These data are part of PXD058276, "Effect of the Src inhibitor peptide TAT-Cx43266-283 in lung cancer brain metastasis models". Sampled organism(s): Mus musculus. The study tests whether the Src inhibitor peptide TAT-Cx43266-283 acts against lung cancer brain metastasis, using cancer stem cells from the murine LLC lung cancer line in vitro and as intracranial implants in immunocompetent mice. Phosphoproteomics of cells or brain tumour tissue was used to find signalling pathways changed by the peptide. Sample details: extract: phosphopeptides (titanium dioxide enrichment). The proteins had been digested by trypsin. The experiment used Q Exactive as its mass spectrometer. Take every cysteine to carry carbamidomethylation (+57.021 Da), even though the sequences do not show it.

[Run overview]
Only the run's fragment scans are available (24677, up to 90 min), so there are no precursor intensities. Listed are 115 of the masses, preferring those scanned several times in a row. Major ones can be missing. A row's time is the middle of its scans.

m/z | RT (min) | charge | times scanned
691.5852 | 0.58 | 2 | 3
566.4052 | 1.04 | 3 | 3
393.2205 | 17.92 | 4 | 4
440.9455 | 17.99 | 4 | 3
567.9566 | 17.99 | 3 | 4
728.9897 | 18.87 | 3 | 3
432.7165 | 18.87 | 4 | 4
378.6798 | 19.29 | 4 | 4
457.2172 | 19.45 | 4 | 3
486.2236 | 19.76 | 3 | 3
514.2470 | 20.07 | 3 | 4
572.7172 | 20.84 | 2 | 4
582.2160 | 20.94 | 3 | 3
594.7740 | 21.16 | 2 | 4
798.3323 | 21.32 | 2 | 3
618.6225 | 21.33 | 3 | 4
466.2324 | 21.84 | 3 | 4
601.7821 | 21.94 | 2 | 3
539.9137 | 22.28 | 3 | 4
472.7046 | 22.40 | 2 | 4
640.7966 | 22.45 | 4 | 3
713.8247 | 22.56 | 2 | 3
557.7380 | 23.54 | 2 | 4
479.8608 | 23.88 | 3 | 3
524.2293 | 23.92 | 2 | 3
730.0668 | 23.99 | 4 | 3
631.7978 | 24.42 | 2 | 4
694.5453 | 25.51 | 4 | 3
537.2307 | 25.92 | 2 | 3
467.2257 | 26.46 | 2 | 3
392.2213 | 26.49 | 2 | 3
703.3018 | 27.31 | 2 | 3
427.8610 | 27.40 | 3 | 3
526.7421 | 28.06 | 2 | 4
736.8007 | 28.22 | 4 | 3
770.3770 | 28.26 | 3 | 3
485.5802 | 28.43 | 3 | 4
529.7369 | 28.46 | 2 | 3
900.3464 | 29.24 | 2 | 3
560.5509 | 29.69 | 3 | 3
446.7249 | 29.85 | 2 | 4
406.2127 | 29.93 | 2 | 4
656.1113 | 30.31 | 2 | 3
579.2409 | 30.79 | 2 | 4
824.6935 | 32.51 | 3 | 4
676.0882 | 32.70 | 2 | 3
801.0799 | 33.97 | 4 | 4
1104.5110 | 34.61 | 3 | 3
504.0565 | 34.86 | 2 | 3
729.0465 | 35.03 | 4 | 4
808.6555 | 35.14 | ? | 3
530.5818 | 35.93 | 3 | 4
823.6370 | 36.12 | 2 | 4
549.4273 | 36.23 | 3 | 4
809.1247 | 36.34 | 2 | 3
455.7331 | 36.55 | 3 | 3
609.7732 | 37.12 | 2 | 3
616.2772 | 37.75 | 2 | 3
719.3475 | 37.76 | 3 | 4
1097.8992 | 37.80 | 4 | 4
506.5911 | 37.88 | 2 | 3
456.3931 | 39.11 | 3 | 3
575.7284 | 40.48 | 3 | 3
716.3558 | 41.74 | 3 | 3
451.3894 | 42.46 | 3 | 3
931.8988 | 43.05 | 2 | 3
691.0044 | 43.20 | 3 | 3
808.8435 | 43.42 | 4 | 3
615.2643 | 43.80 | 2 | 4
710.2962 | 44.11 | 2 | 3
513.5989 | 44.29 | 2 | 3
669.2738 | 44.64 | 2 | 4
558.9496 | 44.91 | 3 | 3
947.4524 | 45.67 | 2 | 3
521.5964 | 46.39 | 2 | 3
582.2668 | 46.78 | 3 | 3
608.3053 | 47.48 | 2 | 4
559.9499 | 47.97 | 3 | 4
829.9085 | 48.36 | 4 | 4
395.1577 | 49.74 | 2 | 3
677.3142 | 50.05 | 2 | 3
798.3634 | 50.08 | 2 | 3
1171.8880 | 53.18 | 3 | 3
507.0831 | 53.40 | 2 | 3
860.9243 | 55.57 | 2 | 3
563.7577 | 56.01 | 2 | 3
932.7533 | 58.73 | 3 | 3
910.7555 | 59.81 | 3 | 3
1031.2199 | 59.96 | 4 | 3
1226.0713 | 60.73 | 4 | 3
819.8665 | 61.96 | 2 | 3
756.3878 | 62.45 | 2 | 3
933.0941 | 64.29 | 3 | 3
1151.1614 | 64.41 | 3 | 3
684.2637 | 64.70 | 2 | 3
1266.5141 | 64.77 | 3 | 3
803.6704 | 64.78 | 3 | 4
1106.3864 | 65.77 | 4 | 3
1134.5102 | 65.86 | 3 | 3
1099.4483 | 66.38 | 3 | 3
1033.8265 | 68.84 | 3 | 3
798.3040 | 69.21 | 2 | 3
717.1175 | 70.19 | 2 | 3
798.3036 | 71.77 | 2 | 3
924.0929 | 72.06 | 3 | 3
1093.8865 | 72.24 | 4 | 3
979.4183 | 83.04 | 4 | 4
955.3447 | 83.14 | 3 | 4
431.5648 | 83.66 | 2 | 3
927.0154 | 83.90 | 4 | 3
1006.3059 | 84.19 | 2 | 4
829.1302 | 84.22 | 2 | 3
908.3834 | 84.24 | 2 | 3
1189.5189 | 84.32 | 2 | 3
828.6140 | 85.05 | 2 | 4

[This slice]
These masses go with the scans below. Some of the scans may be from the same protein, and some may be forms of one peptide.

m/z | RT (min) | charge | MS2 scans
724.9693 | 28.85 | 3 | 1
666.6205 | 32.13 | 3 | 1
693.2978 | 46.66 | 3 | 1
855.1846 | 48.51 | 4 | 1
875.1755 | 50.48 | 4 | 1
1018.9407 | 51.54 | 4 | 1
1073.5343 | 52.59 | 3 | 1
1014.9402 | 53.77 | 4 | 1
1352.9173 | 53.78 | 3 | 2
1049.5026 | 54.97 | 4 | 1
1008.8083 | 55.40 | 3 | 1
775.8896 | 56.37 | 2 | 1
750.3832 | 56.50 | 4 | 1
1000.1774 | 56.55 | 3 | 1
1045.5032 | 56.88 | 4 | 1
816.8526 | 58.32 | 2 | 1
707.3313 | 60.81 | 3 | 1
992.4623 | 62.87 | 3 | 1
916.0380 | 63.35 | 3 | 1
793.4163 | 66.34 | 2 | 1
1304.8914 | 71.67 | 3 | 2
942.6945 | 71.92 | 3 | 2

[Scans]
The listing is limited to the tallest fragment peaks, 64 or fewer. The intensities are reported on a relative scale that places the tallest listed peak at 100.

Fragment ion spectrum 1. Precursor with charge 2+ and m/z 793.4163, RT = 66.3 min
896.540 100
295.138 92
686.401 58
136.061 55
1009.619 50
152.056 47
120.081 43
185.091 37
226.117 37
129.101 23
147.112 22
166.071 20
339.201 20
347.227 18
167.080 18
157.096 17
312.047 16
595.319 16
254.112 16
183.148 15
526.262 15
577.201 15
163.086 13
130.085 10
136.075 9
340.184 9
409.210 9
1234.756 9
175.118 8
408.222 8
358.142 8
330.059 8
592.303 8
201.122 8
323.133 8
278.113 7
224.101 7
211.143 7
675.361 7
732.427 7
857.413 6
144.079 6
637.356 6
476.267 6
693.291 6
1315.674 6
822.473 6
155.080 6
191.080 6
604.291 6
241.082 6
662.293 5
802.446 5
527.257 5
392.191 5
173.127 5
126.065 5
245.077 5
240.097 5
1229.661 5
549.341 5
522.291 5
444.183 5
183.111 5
Possible sequences: {"SPS[Phospho]PQLPLPIESIK": 0.90, "S[Phospho]PSPQLPLPIESIK": 0.10}
Same sequence; the site is what is uncertain.
Fragment annotation for the first candidate: {"129.101": "y1-H2O", "130.085": "y1-NH3", "147.112": "y1", "157.096": "a2", "167.080": "b2-H2O", "185.091": "b2", "254.112": "b3-H3PO4", "339.201": "internal PQL", "340.184": "internal PIE", "347.227": "y3", "476.267": "y4", "577.201": "b5", "592.303": "b6-H3PO4", "637.356": "internal PLPIES", "686.401": "y6", "802.446": "b8-H3PO4", "896.540": "y8", "1009.619": "y9"}

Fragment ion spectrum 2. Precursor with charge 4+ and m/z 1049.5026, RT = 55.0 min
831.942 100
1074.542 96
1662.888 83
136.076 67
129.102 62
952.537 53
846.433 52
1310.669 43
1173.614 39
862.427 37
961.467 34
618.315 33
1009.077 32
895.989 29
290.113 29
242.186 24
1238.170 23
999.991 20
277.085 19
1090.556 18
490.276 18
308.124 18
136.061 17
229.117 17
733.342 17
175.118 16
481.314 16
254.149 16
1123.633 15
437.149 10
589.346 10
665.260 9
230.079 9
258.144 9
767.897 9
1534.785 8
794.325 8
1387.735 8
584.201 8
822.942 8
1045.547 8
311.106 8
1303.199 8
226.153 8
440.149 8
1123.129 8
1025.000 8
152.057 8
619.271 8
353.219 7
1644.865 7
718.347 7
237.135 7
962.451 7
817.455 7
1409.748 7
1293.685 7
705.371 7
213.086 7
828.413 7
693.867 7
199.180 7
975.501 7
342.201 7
Possible sequences: {"GSYM[Oxidation]EVEDNRS[Phospho]QVETEDLILKPGVVHVIDIDRGEEK": 0.80, "GSYM[Oxidation]EVEDNRSQVET[Phospho]EDLILKPGVVHVIDIDRGEEK": 0.05, "something unlisted": 0.15}
Same sequence; the site is what is uncertain.
Fragment annotation for the first candidate: {"129.102": "y1-H2O", "136.076": "imm. Y", "226.153": "internal KP", "229.117": "internal EV", "230.079": "internal DN", "237.135": "internal VH", "242.186": "internal LK", "254.149": "internal PGV", "258.144": "y2-H2O", "277.085": "internal M[Oxidation]E", "290.113": "b3-H2O", "308.124": "b3", "311.106": "internal YM[Oxidation]", "342.201": "internal DLI", "353.219": "internal PGVV", "437.149": "b4-H2O", "440.149": "internal YM[Oxidation]E", "490.276": "internal PGVVH", "584.201": "b5", "589.346": "internal PGVVHV", "618.315": "y5", "619.271": "b6-CH4SO", "665.260": "b6-H2O", "705.371": "y12++", "733.342": "y6", "822.942": "y15-H2O++", "828.413": "y7-H2O", "831.942": "y15++", "846.433": "y7", "895.989": "y16++", "952.537": "y17++", "961.467": "y8", "962.451": "b25+++", "1009.077": "y18++", "1025.000": "p-H3PO4++++", "1074.542": "y9", "1123.129": "y20++", "1123.633": "y20++ isotope", "1173.614": "y10", "1238.170": "y22++", "1293.685": "y23-H2O++", "1310.669": "y11", "1409.748": "y12", "1644.865": "y15-H2O", "1662.888": "y15"}

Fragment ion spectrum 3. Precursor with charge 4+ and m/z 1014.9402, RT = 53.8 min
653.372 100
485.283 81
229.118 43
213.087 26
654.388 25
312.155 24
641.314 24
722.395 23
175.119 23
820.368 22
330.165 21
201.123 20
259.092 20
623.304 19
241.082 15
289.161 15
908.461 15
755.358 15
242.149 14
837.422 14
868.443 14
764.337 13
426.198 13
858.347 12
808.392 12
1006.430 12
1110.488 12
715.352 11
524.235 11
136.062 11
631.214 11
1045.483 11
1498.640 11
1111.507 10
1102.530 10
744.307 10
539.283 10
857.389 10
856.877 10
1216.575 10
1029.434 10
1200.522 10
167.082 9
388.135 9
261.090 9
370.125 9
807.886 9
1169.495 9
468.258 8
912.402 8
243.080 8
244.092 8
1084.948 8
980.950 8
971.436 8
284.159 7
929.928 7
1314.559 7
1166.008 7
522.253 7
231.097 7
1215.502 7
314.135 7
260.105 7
Possible sequences: {"VETPDVNLDQEEEIQMETDEGQGGVNGHADS[Phospho]PAPVNR": 0.99}
Fragment annotation: {"175.119": "y1", "201.123": "a2", "213.087": "internal PD", "229.118": "b2", "231.097": "internal ET", "241.082": "internal EE-H2O", "242.149": "internal IQ", "243.080": "internal ME-H2O", "244.092": "internal DQ", "259.092": "internal EE", "260.105": "internal QM", "261.090": "internal ME", "289.161": "y2", "312.155": "b3-H2O", "314.135": "internal TPD", "330.165": "b3", "370.125": "internal EEE-H2O", "388.135": "internal EEE", "426.198": "internal PDVN", "468.258": "y4-NH3", "485.283": "y4", "524.235": "b5-H2O", "539.283": "internal PDVNL", "623.304": "b6-H2O", "641.314": "b6", "653.372": "y6", "715.352": "y15-H3PO4++", "722.395": "y7-H3PO4", "755.358": "b7", "764.337": "y15++", "807.886": "y17-H3PO4++", "808.392": "y17-H3PO4++ isotope", "820.368": "y7", "837.422": "y8-H3PO4", "856.877": "y17++", "868.443": "b8", "908.461": "y9-H3PO4", "912.402": "y18-H2O++", "929.928": "y19-H3PO4++", "1006.430": "y9", "1029.434": "y20++", "1084.948": "y21-H2O++", "1102.530": "y11-H3PO4", "1110.488": "y22-H3PO4++", "1200.522": "y11", "1216.575": "y12-H3PO4", "1314.559": "y12", "1498.640": "b13"}

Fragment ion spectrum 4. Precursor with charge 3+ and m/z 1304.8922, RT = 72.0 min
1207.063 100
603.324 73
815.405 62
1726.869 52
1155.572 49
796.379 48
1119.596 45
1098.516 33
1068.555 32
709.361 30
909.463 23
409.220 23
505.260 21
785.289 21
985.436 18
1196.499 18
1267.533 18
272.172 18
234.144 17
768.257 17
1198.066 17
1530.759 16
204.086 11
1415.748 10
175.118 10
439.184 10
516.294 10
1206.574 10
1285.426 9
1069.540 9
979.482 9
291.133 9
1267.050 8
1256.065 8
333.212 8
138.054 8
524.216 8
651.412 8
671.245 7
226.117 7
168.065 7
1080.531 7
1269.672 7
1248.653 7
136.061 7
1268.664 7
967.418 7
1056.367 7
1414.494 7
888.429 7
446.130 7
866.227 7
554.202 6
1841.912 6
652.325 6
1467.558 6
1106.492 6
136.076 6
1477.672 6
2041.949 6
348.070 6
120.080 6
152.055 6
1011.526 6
Possible sequences: {"LPQS[Phospho]GSQSSMIPSPPEDDEEEDNDEPLLSGFGDVSK": 0.25, "LPQSGS[Phospho]QSSMIPSPPEDDEEEDNDEPLLSGFGDVSK": 0.20, "LPQSGSQSS[Phospho]MIPSPPEDDEEEDNDEPLLSGFGDVSK": 0.20, "LPQSGSQS[Phospho]SMIPSPPEDDEEEDNDEPLLSGFGDVSK": 0.20}
Same sequence; the site is what is uncertain.
Fragment annotation for the first candidate: {"120.080": "imm. F", "234.144": "y2", "333.212": "y3", "439.184": "internal PPED", "505.260": "y5", "652.325": "y6", "709.361": "y7", "796.379": "y8", "909.463": "y9", "985.436": "b10-H3PO4", "1098.516": "b11-H3PO4", "1119.596": "y11", "1196.499": "b11", "1248.653": "y12", "1267.050": "y23++"}

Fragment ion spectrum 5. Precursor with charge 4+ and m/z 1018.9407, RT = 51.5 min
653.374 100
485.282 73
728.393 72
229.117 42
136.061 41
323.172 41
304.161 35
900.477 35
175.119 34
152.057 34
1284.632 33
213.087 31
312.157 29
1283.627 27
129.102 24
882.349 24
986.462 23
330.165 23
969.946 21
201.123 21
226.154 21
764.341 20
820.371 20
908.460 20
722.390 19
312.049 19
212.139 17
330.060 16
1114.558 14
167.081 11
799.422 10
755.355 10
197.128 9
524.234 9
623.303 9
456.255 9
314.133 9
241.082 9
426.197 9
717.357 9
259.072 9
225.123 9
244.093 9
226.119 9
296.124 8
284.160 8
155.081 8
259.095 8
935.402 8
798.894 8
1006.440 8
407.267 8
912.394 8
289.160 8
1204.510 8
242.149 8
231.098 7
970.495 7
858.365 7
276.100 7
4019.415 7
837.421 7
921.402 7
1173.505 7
Relative to scan 3, the neutral mass is about 16.00 Da heavier. The peaks in common include that scan's b7, y1, y2, y4, y6, y7, y9 and y15++.
Possible sequences: {"VETPDVNLDQEEEIQM[Oxidation]ETDEGQGGVNGHADS[Phospho]PAPVNR": 0.90}
Fragment annotation: {"175.119": "y1", "201.123": "a2", "229.117": "b2", "289.160": "y2", "296.124": "internal TPD-H2O", "312.157": "b3-H2O", "314.133": "internal TPD", "330.165": "b3", "426.197": "internal PDVN", "485.282": "y4", "524.234": "b5-H2O", "623.303": "b6-H2O", "653.374": "y6", "722.390": "y7-H3PO4", "755.355": "b7", "764.341": "y15++", "820.371": "y7", "837.421": "y8-H3PO4", "908.460": "y9-H3PO4", "912.394": "y18-H2O++", "921.402": "y18++", "935.402": "y8", "1006.440": "y9"}

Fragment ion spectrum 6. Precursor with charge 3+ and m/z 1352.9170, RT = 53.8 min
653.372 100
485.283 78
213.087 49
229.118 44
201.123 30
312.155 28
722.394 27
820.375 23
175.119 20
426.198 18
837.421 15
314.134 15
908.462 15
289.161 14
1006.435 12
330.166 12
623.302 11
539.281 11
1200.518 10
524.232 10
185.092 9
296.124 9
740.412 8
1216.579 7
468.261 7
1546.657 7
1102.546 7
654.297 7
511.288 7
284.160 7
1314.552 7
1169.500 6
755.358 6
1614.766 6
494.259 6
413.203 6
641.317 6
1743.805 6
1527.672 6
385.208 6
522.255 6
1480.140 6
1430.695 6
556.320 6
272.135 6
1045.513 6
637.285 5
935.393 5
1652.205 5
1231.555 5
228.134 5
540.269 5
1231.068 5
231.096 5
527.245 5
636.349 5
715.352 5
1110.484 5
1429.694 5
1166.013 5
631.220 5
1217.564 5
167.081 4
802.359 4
Same neutral mass as scan 3, at another charge and at about the same time. Recurring here: scan 3's y1, y2, y4, y6, y7, y9, y11 and y12.
Possible sequences: {"VETPDVNLDQEEEIQMETDEGQGGVNGHADS[Phospho]PAPVNR": 0.99}
Fragment annotation: {"175.119": "y1", "185.092": "internal PD-CO", "201.123": "a2", "213.087": "internal PD", "228.134": "internal NL", "229.118": "b2", "231.096": "internal ET", "272.135": "y2-NH3", "289.161": "y2", "296.124": "internal TPD-H2O", "312.155": "b3-H2O", "314.134": "internal TPD", "330.166": "b3", "413.203": "internal TPDV", "426.198": "internal PDVN", "468.261": "y4-NH3", "485.283": "y4", "524.232": "b5-H2O", "539.281": "internal PDVNL", "556.320": "y5", "623.302": "b6-H2O", "636.349": "y6-NH3", "641.317": "b6", "653.372": "y6", "715.352": "y15-H3PO4++", "722.394": "y7-H3PO4", "755.358": "b7", "802.359": "y7-H2O", "820.375": "y7", "837.421": "y8-H3PO4", "908.462": "y9-H3PO4", "935.393": "y8", "1006.435": "y9", "1045.513": "y10-H3PO4", "1102.546": "y11-H3PO4", "1110.484": "y22-H3PO4++", "1200.518": "y11", "1216.579": "y12-H3PO4", "1231.068": "y24-H3PO4++", "1314.552": "y12", "1429.694": "y15-H3PO4", "1430.695": "y15-H3PO4 isotope", "1527.672": "y15", "1614.766": "y17-H3PO4", "1743.805": "y18-H3PO4"}

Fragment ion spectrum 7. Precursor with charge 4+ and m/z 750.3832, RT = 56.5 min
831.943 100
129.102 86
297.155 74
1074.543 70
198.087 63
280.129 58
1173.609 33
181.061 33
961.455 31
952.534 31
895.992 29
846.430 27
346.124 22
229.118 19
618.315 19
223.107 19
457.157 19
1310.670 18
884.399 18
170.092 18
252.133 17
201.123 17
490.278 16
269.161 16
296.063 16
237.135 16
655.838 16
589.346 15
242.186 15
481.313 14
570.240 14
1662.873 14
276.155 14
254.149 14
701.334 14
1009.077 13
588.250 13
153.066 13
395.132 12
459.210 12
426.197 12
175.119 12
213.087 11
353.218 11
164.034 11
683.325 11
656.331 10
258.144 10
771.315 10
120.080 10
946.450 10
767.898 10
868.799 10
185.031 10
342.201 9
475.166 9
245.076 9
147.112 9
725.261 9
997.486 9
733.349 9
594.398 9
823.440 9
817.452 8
Possible sequences: {"S[Phospho]QVETEDLILKPGVVHVIDIDRGEEK": 0.99}
Fragment annotation: {"129.102": "y1-H2O", "147.112": "y1", "198.087": "b2-H3PO4", "201.123": "internal VE-CO", "229.118": "internal VE", "237.135": "internal VH", "242.186": "internal LK", "245.076": "internal ED", "254.149": "internal PGV", "258.144": "y2-H2O", "276.155": "y2", "296.063": "b2", "297.155": "b3-H3PO4", "342.201": "internal DLI", "346.124": "internal TED", "353.218": "internal PGVV", "395.132": "b3", "426.197": "b4-H3PO4", "459.210": "internal VETE", "475.166": "internal ETED", "490.278": "internal PGVVH", "589.346": "internal PGVVHV", "618.315": "y5", "655.838": "y11++", "733.349": "y6", "771.315": "b7-H3PO4", "831.943": "y15++", "846.430": "y7", "868.799": "y23+++", "884.399": "b8-H3PO4", "895.992": "y16++", "952.534": "y17++", "961.455": "y8", "997.486": "b9-H3PO4", "1009.077": "y18++", "1074.543": "y9", "1173.609": "y10", "1310.670": "y11", "1662.873": "y15"}

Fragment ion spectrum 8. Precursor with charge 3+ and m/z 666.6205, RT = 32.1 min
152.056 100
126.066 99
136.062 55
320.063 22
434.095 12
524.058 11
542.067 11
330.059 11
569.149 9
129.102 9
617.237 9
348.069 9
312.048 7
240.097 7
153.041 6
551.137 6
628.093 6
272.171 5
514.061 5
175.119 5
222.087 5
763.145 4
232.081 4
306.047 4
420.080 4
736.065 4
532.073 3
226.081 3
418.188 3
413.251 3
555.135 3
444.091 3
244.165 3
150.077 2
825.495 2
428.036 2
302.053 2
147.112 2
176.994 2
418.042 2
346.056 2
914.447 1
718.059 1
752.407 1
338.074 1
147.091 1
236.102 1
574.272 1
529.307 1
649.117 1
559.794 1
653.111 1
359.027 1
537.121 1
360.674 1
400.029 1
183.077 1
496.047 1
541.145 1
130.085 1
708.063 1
Possible sequences: {"AQS[Phospho]PCFGDDDPAKKEPR": 0.90}
Fragment annotation: {"175.119": "y1", "183.077": "b2-NH3", "272.171": "y2", "413.251": "y7++", "529.307": "y4", "825.495": "y7"}

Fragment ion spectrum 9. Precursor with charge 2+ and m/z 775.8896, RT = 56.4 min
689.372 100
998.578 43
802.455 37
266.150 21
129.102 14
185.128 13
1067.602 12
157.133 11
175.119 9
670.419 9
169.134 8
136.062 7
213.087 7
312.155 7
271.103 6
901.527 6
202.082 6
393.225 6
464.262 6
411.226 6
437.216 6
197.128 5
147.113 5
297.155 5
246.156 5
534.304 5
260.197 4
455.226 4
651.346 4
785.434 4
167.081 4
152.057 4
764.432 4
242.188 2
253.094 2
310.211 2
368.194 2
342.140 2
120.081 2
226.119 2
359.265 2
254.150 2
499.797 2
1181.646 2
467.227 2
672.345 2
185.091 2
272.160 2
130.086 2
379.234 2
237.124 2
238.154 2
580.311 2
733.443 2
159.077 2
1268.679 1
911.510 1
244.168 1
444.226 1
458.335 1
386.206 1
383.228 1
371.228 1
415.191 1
Possible sequences: {"LASNS[Phospho]PVLPQAFAR": 0.99}
Fragment annotation: {"120.081": "imm. F", "157.133": "a2", "159.077": "internal AS", "169.134": "internal PV-CO", "175.119": "y1", "185.128": "b2", "197.128": "internal PV", "202.082": "internal SN", "226.119": "internal PQ", "244.168": "a3", "246.156": "y2", "254.150": "b3-H2O", "272.160": "b3", "297.155": "internal PQA", "310.211": "internal PVL", "368.194": "b4-H2O", "386.206": "b4", "393.225": "y3", "444.226": "internal PQAF", "455.226": "b5-H3PO4", "464.262": "y4", "499.797": "y9++", "534.304": "y10-H3PO4++", "651.346": "b7-H3PO4", "672.345": "y6-NH3", "689.372": "y6", "764.432": "b8-H3PO4", "785.434": "y7-NH3", "802.455": "y7", "901.527": "y8", "998.578": "y9", "1067.602": "y10-H3PO4", "1181.646": "y11-H3PO4", "1268.679": "y12-H3PO4"}

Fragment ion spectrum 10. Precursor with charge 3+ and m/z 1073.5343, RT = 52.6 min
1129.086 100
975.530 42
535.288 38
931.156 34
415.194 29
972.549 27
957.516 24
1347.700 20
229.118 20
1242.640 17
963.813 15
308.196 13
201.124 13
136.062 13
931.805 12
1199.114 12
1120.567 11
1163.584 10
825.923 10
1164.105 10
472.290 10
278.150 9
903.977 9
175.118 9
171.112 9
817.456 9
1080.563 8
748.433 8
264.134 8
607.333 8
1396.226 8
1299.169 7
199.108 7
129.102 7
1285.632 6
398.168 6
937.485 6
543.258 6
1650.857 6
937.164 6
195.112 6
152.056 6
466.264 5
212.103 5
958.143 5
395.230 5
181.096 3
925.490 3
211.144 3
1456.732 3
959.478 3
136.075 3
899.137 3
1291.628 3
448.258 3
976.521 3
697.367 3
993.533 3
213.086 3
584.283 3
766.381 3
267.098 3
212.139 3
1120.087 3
Possible sequences: {"VETPPLSAS[Phospho]PPQQRPPGPGTGDSAQTLPSLR": 0.98}
Fragment annotation: {"171.112": "internal TP-CO", "175.118": "y1", "181.096": "internal TP-H2O", "195.112": "internal PP", "199.108": "internal TP", "201.124": "a2", "211.144": "internal PL", "212.103": "internal GPG", "229.118": "b2", "308.196": "internal PPL", "395.230": "internal PPLS", "466.264": "internal PPLSA", "472.290": "y4", "535.288": "y10-H2O++", "607.333": "internal PPQQR", "825.923": "y17++", "903.977": "y18++", "959.478": "y19-NH3++", "963.813": "y28+++", "972.549": "y9", "1080.563": "y21++", "1120.087": "y22-H2O++", "1120.567": "y22-NH3++", "1129.086": "y22++", "1163.584": "y23-H3PO4++", "1199.114": "y24-H3PO4++", "1242.640": "y25-H3PO4++", "1285.632": "y13-NH3", "1291.628": "y25++", "1299.169": "y26-H3PO4++", "1347.700": "y27-H3PO4++", "1396.226": "y28-H3PO4++", "1456.732": "y15", "1650.857": "y17"}

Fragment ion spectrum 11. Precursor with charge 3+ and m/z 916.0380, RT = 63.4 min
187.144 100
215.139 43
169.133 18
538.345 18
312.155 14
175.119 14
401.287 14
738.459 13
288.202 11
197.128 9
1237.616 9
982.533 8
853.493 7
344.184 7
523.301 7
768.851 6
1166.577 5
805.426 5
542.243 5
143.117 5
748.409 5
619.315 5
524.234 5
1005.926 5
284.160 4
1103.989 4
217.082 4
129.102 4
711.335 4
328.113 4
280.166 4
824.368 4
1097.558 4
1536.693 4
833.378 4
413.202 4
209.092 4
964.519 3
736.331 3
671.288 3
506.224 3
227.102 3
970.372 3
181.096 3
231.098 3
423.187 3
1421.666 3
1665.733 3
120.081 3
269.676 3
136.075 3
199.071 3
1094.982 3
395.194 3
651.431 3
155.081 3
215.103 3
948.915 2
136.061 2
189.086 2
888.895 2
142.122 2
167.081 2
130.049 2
Possible sequences: {"TLEPVDTEEDS[Phospho]DAS[Phospho]DEDSLHLLR": 0.65, "TLEPVDT[Phospho]EEDSDAS[Phospho]DEDSLHLLR": 0.30}
Same sequence; the site is what is uncertain.
Fragment annotation for the first candidate: {"175.119": "y1", "187.144": "a2", "189.086": "internal DT-CO", "197.128": "b2-H2O", "199.071": "internal DT-H2O", "209.092": "internal EP-H2O", "215.103": "internal VD", "215.139": "b2", "217.082": "internal DT", "227.102": "internal EP", "231.098": "internal TE", "269.676": "y4++", "288.202": "y2", "312.155": "internal PVD", "344.184": "b3", "401.287": "y3", "413.202": "internal PVDT", "538.345": "y4", "542.243": "internal PVDTE", "619.315": "y11-H3PO4++", "651.431": "y5", "671.288": "internal PVDTEE", "738.459": "y6", "853.493": "y7", "964.519": "y8-H2O", "982.533": "y8", "1097.558": "y9", "1166.577": "y10-H3PO4", "1237.616": "y11-H3PO4"}

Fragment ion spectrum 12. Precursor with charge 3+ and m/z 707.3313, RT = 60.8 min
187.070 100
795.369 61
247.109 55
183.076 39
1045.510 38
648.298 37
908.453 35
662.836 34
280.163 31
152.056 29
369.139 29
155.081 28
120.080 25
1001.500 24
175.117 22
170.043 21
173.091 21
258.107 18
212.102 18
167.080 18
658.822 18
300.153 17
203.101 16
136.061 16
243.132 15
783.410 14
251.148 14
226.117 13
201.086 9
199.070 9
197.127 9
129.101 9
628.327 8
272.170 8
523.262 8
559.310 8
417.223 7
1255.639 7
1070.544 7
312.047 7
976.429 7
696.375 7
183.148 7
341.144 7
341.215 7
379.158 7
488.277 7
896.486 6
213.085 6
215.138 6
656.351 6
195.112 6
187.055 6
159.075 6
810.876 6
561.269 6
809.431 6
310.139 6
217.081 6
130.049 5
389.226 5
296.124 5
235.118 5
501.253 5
Possible sequences: {"EAGELPTS[Phospho]PLHLFSSANNR": 0.98}
Fragment annotation: {"120.080": "imm. F", "173.091": "a2", "175.117": "y1", "183.076": "b2-H2O", "201.086": "b2", "258.107": "b3", "300.153": "internal GEL", "369.139": "b4-H2O", "523.262": "y9++", "561.269": "y5", "628.327": "y11++", "648.298": "y6", "662.836": "y12-H3PO4++", "795.369": "y7", "810.876": "y14++", "908.453": "y8", "1045.510": "y9", "1255.639": "y11"}

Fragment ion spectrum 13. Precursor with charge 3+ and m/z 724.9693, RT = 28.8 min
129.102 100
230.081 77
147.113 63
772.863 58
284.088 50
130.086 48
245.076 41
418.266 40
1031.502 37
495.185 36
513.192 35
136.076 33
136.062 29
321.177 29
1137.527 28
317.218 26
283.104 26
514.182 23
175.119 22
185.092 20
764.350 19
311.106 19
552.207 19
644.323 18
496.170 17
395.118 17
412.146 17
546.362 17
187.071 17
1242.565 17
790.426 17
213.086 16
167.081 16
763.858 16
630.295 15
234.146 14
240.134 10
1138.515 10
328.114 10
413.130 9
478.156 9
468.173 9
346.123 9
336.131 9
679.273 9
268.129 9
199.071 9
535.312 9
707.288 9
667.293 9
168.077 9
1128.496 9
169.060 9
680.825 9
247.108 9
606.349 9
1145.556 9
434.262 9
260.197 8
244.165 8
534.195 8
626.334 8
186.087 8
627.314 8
Possible sequences: {"QGDETPSTNNGS[Phospho]DDEKTGLK": 0.99}
Fragment annotation: {"129.102": "y1-H2O", "130.086": "y1-NH3", "147.113": "y1", "167.081": "internal PS-H2O", "168.077": "b2-H2O", "169.060": "b2-NH3", "185.092": "internal PS", "186.087": "b2", "245.076": "internal DE", "260.197": "y2", "283.104": "b3-H2O", "284.088": "b3-NH3", "317.218": "y3", "328.114": "internal DET-H2O", "346.123": "internal DET", "412.146": "b4-H2O", "413.130": "b4-NH3", "418.266": "y4", "513.192": "b5-H2O", "514.182": "b5-NH3", "546.362": "y5", "630.295": "y12-H3PO4++", "680.825": "y13-H3PO4++", "772.863": "y15-H3PO4++", "790.426": "y7", "1031.502": "y10-H3PO4"}

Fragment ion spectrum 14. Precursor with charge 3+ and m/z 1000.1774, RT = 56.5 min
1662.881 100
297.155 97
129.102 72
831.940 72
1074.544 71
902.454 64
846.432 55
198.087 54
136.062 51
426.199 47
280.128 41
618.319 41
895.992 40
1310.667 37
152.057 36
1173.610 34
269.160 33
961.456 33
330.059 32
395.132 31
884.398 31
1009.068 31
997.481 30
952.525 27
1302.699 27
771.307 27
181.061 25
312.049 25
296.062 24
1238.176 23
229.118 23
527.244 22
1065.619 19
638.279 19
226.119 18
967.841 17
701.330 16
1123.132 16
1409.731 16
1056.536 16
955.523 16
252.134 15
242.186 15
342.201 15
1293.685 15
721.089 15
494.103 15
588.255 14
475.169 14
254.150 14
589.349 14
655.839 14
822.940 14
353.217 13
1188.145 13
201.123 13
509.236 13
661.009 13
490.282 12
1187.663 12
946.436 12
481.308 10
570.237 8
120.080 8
The same neutral mass as scan 7, in a different charge state and at about the same time. Recurring here: scan 7's y10, y11, y11++, y15, y15++, y16++, y17++ and y18++.
Possible sequences: {"S[Phospho]QVETEDLILKPGVVHVIDIDRGEEK": 0.99}
Fragment annotation: {"129.102": "y1-H2O", "198.087": "b2-H3PO4", "201.123": "internal VE-CO", "229.118": "internal VE", "242.186": "internal LK", "254.150": "internal PGV", "296.062": "b2", "297.155": "b3-H3PO4", "342.201": "internal DLI", "353.217": "internal PGVV", "395.132": "b3", "426.199": "b4-H3PO4", "475.169": "internal ETED", "527.244": "b5-H3PO4", "589.349": "internal PGVVHV", "618.319": "y5", "655.839": "y11++", "771.307": "b7-H3PO4", "822.940": "y15-H2O++", "831.940": "y15++", "846.432": "y7", "884.398": "b8-H3PO4", "895.992": "y16++", "952.525": "y17++", "961.456": "y8", "997.481": "b9-H3PO4", "1009.068": "y18++", "1056.536": "y9-H2O", "1065.619": "y19++", "1074.544": "y9", "1123.132": "y20++", "1173.610": "y10", "1187.663": "y21++", "1238.176": "y22++", "1293.685": "y23-H2O++", "1302.699": "y23++", "1310.667": "y11", "1409.731": "y12", "1662.881": "y15"}

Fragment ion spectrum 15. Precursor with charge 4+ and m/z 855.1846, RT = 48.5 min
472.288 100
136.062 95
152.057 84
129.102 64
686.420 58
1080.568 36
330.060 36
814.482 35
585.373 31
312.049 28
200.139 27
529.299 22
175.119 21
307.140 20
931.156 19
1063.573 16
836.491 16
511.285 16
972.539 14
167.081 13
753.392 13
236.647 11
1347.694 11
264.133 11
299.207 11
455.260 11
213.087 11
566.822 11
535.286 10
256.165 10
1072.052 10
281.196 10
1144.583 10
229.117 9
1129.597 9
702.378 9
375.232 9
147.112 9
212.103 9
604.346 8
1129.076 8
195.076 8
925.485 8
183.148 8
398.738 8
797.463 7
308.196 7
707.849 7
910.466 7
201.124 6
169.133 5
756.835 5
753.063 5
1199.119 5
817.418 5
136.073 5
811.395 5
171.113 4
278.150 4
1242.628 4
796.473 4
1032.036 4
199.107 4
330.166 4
Relative to scan 10, the neutral mass is about 199.13 Da heavier. Recurring here: that scan's y1, y4, y9, y21++ and y22++.
Possible sequences: {"AKVETPPLSAS[Phospho]PPQQRPPGPGTGDSAQTLPSLR": 0.90, "AKVETPPLS[Phospho]ASPPQQRPPGPGTGDSAQTLPSLR": 0.10}
Same sequence; the site is what is uncertain.
Fragment annotation for the first candidate: {"171.113": "internal TP-CO", "175.119": "y1", "199.107": "internal TP", "200.139": "b2", "201.124": "internal LS", "212.103": "internal GPG", "229.117": "internal VE", "236.647": "y4++", "281.196": "b3-H2O", "299.207": "b3", "308.196": "internal PPL", "330.166": "internal VET", "375.232": "y3", "398.738": "y7-H2O++", "455.260": "y4-NH3", "472.288": "y4", "511.285": "b5-H2O", "529.299": "b5", "535.286": "y10-H2O++", "585.373": "y5", "686.420": "y6", "753.063": "y22+++", "796.473": "y7-H2O", "797.463": "y7-NH3", "814.482": "y7", "817.418": "y17-NH3++", "836.491": "b8", "972.539": "y9", "1032.036": "y20++", "1063.573": "b11-H3PO4", "1072.052": "y21-NH3++", "1080.568": "y21++", "1129.076": "y22++", "1144.583": "y11", "1199.119": "y24-H3PO4++", "1242.628": "y25-H3PO4++", "1347.694": "y27-H3PO4++"}

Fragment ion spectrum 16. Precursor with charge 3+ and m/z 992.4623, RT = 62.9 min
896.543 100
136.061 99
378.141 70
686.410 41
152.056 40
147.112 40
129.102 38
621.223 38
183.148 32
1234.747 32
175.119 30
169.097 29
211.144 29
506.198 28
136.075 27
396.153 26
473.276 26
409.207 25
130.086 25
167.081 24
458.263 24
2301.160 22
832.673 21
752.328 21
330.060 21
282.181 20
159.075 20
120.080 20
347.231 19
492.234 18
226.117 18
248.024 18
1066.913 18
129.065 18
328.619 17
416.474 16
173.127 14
Possible sequences: {"EEHQDISSLDRS[Phospho]PS[Phospho]PQLPLPIESIK": 0.40, "EEHQDIS[Phospho]SLDRS[Phospho]PSPQLPLPIESIK": 0.15, "EEHQDIS[Phospho]SLDRSPS[Phospho]PQLPLPIESIK": 0.10, "EEHQDISS[Phospho]LDRS[Phospho]PSPQLPLPIESIK": 0.10, "something unlisted": 0.25}
Same sequence; the site is what is uncertain.
Fragment annotation for the first candidate: {"129.102": "y1-H2O", "130.086": "y1-NH3", "147.112": "y1", "183.148": "internal LP-CO", "211.144": "internal LP", "226.117": "internal PQ", "347.231": "y3", "378.141": "b3-H2O", "396.153": "b3", "458.263": "y4-H2O", "506.198": "b4-H2O", "621.223": "b5-H2O", "686.410": "y6", "752.328": "b6", "896.543": "y8", "1234.747": "y11"}

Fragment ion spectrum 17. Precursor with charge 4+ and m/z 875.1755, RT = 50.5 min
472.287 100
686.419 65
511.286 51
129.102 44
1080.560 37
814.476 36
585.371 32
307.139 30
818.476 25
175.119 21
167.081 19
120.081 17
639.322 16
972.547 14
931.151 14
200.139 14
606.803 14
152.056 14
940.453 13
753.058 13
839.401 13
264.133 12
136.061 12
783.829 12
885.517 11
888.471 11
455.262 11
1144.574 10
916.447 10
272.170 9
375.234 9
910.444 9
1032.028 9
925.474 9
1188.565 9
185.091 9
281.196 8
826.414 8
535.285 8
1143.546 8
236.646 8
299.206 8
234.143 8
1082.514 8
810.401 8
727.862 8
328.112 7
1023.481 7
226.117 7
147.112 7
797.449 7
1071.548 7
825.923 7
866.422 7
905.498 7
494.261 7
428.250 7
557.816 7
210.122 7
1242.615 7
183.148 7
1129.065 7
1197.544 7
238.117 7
Against scan 15, the neutral mass is about 79.96 Da heavier. The peaks in common include that scan's y4++, y5, y6, y7, y9, y20++, y21++ and y22+++. Shifted by that mass: that scan's b8 to 916.447.
Possible sequences: {"AKVET[Phospho]PPLSAS[Phospho]PPQQRPPGPGTGDSAQTLPSLR": 0.90, "AKVET[Phospho]PPLS[Phospho]ASPPQQRPPGPGTGDSAQTLPSLR": 0.05}
Same sequence; the site is what is uncertain.
Fragment annotation for the first candidate: {"167.081": "internal PS-H2O", "175.119": "y1", "185.091": "internal PS", "200.139": "b2", "226.117": "internal PQ", "236.646": "y4++", "281.196": "b3-H2O", "299.206": "b3", "375.234": "y3", "428.250": "b4", "455.262": "y4-NH3", "472.287": "y4", "511.286": "b5-H3PO4", "535.285": "y10-H2O++", "585.371": "y5", "686.419": "y6", "753.058": "y22+++", "797.449": "y7-NH3", "814.476": "y7", "818.476": "b8-H3PO4", "825.923": "y17++", "885.517": "y8", "905.498": "b9-H3PO4", "916.447": "b8", "972.547": "y9", "1032.028": "y20++", "1071.548": "y21-H2O++", "1080.560": "y21++", "1143.546": "b11-H3PO4", "1197.544": "b23-NH3++"}

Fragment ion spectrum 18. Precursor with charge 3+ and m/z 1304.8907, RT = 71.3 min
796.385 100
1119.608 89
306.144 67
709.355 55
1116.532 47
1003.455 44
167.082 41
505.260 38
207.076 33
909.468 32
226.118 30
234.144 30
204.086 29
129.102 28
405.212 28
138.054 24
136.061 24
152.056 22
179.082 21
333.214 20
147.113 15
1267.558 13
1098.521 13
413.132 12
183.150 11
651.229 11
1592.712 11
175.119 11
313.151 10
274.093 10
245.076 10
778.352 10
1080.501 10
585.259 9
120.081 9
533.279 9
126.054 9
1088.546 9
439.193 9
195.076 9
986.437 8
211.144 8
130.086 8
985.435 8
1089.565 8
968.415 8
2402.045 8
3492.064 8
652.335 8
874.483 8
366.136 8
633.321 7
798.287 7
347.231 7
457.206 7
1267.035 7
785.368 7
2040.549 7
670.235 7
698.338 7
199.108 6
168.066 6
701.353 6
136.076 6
Possible sequences: {"LPQSGSQSSMIPS[Phospho]PPEDDEEEDNDEPLLSGFGDVSK": 0.90}
Fragment annotation: {"120.081": "imm. F", "129.102": "y1-H2O", "130.086": "y1-NH3", "147.113": "y1", "183.150": "a2", "211.144": "b2", "226.118": "internal PQ", "234.144": "y2", "245.076": "internal ED", "313.151": "internal PQS", "333.214": "y3", "405.212": "internal LSGF", "457.206": "internal PQSGS", "505.260": "y5", "585.259": "internal PQSGSQ", "652.335": "y6", "698.338": "b7", "709.355": "y7", "785.368": "b8", "796.385": "y8", "909.468": "y9", "985.435": "b10-H2O", "986.437": "b10-NH3", "1003.455": "b10", "1088.546": "a11", "1098.521": "b11-H2O", "1116.532": "b11", "1119.608": "y11", "1267.035": "y23++"}

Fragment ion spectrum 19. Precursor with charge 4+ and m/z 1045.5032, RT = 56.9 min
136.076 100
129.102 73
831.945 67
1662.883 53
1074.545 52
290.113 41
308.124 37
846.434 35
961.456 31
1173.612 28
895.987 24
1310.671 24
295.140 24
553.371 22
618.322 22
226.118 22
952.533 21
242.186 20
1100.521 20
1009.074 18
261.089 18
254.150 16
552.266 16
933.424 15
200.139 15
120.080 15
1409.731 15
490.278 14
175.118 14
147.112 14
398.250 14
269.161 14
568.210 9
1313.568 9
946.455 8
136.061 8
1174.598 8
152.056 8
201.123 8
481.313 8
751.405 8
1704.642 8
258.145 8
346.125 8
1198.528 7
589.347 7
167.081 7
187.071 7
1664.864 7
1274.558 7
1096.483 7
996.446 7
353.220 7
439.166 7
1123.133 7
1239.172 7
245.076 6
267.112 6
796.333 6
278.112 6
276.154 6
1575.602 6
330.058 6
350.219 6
Against scan 14, the neutral mass is about 1180.47 Da heavier. The peaks in common include scan 14's y11, y12, y15, y15++, y16++, y17++, y18++ and y20++. Shifted by that mass: scan 14's b3 to 1575.602 (b13 here).
Possible sequences: {"GSYMEVEDNRS[Phospho]QVETEDLILKPGVVHVIDIDRGEEK": 0.80, "GSYMEVEDNRSQVET[Phospho]EDLILKPGVVHVIDIDRGEEK": 0.15}
Same sequence; the site is what is uncertain.
Fragment annotation for the first candidate: {"129.102": "y1-H2O", "136.076": "imm. Y", "147.112": "y1", "187.071": "internal GE", "242.186": "internal LK", "245.076": "internal ED", "254.150": "internal PGV", "258.145": "y2-H2O", "261.089": "internal ME", "276.154": "y2", "290.113": "b3-H2O", "308.124": "b3", "346.125": "internal TED", "350.219": "internal HVI", "353.220": "internal PGVV", "439.166": "b4", "490.278": "internal PGVVH", "568.210": "b5", "589.347": "internal PGVVHV", "618.322": "y5", "831.945": "y15++", "846.434": "y7", "895.987": "y16++", "952.533": "y17++", "961.456": "y8", "1009.074": "y18++", "1074.545": "y9", "1123.133": "y20++", "1173.612": "y10", "1310.671": "y11", "1409.731": "y12", "1575.602": "b13", "1662.883": "y15", "1704.642": "b14"}

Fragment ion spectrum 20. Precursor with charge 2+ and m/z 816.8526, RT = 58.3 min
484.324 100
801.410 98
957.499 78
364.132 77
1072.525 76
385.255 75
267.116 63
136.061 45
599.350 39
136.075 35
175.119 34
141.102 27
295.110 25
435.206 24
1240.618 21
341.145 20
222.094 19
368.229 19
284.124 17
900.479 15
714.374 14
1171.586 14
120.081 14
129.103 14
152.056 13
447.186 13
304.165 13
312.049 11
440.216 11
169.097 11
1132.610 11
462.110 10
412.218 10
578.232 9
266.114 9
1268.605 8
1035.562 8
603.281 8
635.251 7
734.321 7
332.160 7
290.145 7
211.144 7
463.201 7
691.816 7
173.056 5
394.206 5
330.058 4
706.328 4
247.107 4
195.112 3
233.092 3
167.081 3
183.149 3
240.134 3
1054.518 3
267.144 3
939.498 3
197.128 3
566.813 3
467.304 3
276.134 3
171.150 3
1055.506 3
Possible sequences: {"MYS[Phospho]VDGVSDDVPIR": 0.99}
Fragment annotation: {"136.075": "imm. Y", "173.056": "internal DG", "175.119": "y1", "183.149": "internal PI-CO", "197.128": "internal VP", "211.144": "internal PI", "267.116": "a2", "295.110": "b2", "364.132": "b3-H3PO4", "368.229": "y3-NH3", "385.255": "y3", "462.110": "b3", "463.201": "b4-H3PO4", "484.324": "y4", "578.232": "b5-H3PO4", "599.350": "y5", "635.251": "b6-H3PO4", "714.374": "y6", "734.321": "b7-H3PO4", "801.410": "y7", "900.479": "y8", "957.499": "y9", "1054.518": "y10-H2O", "1055.506": "y10-NH3", "1072.525": "y10", "1171.586": "y11", "1240.618": "y12-H3PO4"}

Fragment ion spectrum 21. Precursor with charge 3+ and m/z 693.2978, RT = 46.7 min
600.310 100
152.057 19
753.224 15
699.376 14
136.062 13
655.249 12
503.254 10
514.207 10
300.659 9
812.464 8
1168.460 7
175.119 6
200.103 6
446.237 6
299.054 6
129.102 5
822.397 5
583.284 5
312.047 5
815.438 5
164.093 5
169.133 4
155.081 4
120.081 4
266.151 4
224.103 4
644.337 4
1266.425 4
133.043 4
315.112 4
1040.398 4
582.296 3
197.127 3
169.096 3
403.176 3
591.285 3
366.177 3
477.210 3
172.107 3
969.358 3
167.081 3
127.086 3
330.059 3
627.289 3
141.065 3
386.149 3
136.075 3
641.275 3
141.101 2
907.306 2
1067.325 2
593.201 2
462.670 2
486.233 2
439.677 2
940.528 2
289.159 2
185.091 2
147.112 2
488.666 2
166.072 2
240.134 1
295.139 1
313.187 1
Possible sequences: {"[Gln->pyro-Glu]-QGS[Phospho]KECPGCAQLVPGPSSR": 0.99}
Fragment annotation: {"127.086": "internal PG-CO", "133.043": "imm. C(cam)", "141.065": "a2", "155.081": "internal PG", "167.081": "internal PS-H2O", "169.133": "internal VP-CO", "172.107": "internal AQ-CO", "175.119": "y1", "185.091": "internal PS", "197.127": "internal VP", "200.103": "internal AQ", "300.659": "y6++", "313.187": "internal AQL", "315.112": "internal CPG", "366.177": "b4-H3PO4", "386.149": "internal PGCA", "446.237": "y4", "486.233": "y5-NH3", "503.254": "y5", "514.207": "internal PGCAQ", "582.296": "y6-H2O", "583.284": "y6-NH3", "593.201": "b5", "600.310": "y6", "627.289": "internal PGCAQL", "641.275": "b12-H3PO4++", "655.249": "b6-H3PO4", "699.376": "y7", "753.224": "b6", "812.464": "y8", "907.306": "b8", "940.528": "y9", "969.358": "b9-H3PO4", "1040.398": "b10-H3PO4", "1067.325": "b9", "1168.460": "b11-H3PO4", "1266.425": "b11"}

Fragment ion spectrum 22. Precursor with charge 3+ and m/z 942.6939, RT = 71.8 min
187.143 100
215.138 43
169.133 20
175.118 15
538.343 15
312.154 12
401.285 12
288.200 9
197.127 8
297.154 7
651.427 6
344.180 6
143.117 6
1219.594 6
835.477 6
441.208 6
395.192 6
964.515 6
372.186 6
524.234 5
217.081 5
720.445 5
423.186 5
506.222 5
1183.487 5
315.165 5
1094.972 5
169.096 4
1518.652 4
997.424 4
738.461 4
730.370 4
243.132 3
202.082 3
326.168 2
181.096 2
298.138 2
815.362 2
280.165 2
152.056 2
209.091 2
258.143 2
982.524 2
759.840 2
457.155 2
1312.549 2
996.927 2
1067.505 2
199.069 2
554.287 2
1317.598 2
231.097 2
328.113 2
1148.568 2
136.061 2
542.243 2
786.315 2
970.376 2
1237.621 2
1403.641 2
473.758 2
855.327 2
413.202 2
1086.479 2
Possible sequences: {"TLEPVDT[Phospho]EEDS[Phospho]DAS[Phospho]DEDSLHLLR": 0.35, "TLEPVDTEEDS[Phospho]DAS[Phospho]DEDS[Phospho]LHLLR": 0.25, "TLEPVDT[Phospho]EEDS[Phospho]DASDEDS[Phospho]LHLLR": 0.15, "TLEPVDT[Phospho]EEDSDAS[Phospho]DEDS[Phospho]LHLLR": 0.05, "something unlisted": 0.20}
Same sequence; the site is what is uncertain.
Fragment annotation for the first candidate: {"175.118": "y1", "187.143": "a2", "197.127": "b2-H2O", "215.138": "b2", "243.132": "internal LE", "288.200": "y2", "312.154": "internal PVD", "326.168": "b3-H2O", "344.180": "b3", "401.285": "y3", "538.343": "y4", "651.427": "y5", "720.445": "y6-H2O", "738.461": "y6", "835.477": "y7-H2O", "964.515": "y8-H2O", "982.524": "y8", "1237.621": "y11-H3PO4"}

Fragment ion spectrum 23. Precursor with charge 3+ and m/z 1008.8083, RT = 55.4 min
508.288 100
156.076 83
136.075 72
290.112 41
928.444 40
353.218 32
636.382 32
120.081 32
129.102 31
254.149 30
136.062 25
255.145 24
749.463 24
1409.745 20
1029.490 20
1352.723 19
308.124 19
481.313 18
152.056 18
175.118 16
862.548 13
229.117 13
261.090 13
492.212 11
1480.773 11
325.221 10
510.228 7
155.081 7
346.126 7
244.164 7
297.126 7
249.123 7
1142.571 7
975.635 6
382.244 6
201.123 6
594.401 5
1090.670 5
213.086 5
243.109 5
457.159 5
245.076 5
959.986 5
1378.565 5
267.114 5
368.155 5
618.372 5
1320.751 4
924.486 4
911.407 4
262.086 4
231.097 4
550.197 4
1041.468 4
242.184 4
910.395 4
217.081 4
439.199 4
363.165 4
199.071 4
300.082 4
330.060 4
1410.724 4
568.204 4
Possible sequences: {"GSYMEVEDNRS[Phospho]QVETEDLILKPGVVH": 0.90}
Fragment annotation: {"136.075": "imm. Y", "155.081": "internal PG", "156.076": "y1", "201.123": "internal EV-CO", "213.086": "internal ET-H2O", "217.081": "internal ED-CO", "229.117": "internal EV", "231.097": "internal ET", "242.184": "internal LK", "245.076": "internal ED", "254.149": "internal PGV", "255.145": "y2", "261.090": "internal ME", "290.112": "b3-H2O", "308.124": "b3", "346.126": "internal TED", "353.218": "internal PGVV", "382.244": "internal KPGV", "508.288": "y5", "550.197": "b5-H2O", "568.204": "b5", "636.382": "y6", "749.463": "y7", "862.548": "y8", "975.635": "y9", "1090.670": "y10", "1320.751": "y12", "1378.565": "b12-H3PO4"}

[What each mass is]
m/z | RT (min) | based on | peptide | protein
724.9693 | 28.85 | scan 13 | QGDETPSTNNGS[Phospho]DDEKTGLK | Rabgap1
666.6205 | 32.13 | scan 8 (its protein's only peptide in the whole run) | AQS[Phospho]PCFGDDDPAKKEPR | Scrn1 (rests on one peptide)
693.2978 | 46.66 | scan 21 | [Gln->pyro-Glu]-QGS[Phospho]KECPGCAQLVPGPSSR | Nsmf
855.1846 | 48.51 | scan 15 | AKVETPPLSAS[Phospho]PPQQRPPGPGTGDSAQTLPSLR (site uncertain) | Tsc22d4
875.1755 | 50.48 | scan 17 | AKVET[Phospho]PPLSAS[Phospho]PPQQRPPGPGTGDSAQTLPSLR (site uncertain) | Tsc22d4
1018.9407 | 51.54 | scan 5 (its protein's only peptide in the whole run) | VETPDVNLDQEEEIQM[Oxidation]ETDEGQGGVNGHADS[Phospho]PAPVNR | Mcm6 (rests on one peptide)
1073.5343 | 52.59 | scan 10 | VETPPLSAS[Phospho]PPQQRPPGPGTGDSAQTLPSLR | Tsc22d4
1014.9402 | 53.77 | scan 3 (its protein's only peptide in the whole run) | VETPDVNLDQEEEIQMETDEGQGGVNGHADS[Phospho]PAPVNR | Mcm6 (rests on one peptide)
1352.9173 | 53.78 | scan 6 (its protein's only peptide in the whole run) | VETPDVNLDQEEEIQMETDEGQGGVNGHADS[Phospho]PAPVNR | Mcm6 (rests on one peptide)
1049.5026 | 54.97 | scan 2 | GSYM[Oxidation]EVEDNRS[Phospho]QVETEDLILKPGVVHVIDIDRGEEK (site uncertain) | Aqp4
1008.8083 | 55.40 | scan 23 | GSYMEVEDNRS[Phospho]QVETEDLILKPGVVH | Aqp4
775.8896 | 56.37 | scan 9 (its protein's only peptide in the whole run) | LASNS[Phospho]PVLPQAFAR | Psmd9 (rests on one peptide)
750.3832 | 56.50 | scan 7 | S[Phospho]QVETEDLILKPGVVHVIDIDRGEEK | Aqp4
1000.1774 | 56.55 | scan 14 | S[Phospho]QVETEDLILKPGVVHVIDIDRGEEK | Aqp4
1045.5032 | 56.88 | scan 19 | GSYMEVEDNRS[Phospho]QVETEDLILKPGVVHVIDIDRGEEK (site uncertain) | Aqp4
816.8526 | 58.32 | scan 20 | MYS[Phospho]VDGVSDDVPIR | Nsmf
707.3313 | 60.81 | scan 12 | EAGELPTS[Phospho]PLHLFSSANNR | L3mbtl2
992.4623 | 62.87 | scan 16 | EEHQDISSLDRS[Phospho]PS[Phospho]PQLPLPIESIK (only a guess) | L3mbtl2, if the peptide is right
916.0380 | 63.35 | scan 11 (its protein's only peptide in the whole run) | TLEPVDTEEDS[Phospho]DAS[Phospho]DEDSLHLLR (site uncertain) | Pwp2 (rests on one peptide)
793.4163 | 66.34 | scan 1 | SPS[Phospho]PQLPLPIESIK (site uncertain) | L3mbtl2
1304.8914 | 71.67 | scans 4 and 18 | LPQSGSQSSMIPS[Phospho]PPEDDEEEDNDEPLLSGFGDVSK | Rabgap1
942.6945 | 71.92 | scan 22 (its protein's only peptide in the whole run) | TLEPVDT[Phospho]EEDS[Phospho]DAS[Phospho]DEDSLHLLR (only a guess) | Pwp2, if the peptide is right (rests on one peptide)

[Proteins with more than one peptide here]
- Scans 1 and 12: 2 peptides of Lethal(3)malignant brain tumor-like protein 2 (L3mbtl2, P59178). These scans cover residues 60-78 and 685-698 of its 703 residues. Scan 16 may belong here too.
- Scans 2, 7, 14, 19 and 23: 3 peptides of Aquaporin-4 (Aqp4, P55088). These scans cover residues 275-310 of its 323 residues.
- Scans 4, 13 and 18: 2 peptides of Rab GTPase-activating protein 1 (Rabgap1, A2AWA9). These scans cover residues 31-50 and 491-526 of its 1064 residues.
- Scans 10, 15 and 17: 2 peptides of TSC22 domain family protein 4 (Tsc22d4, Q9EQN3). These scans cover residues 179-211 of its 387 residues.
- Scans 20 and 21: 2 peptides of NMDA receptor synaptonuclear signaling and neuronal migration factor (Nsmf, Q99NF2). These scans cover residues 164-182 and 204-217 of its 532 residues.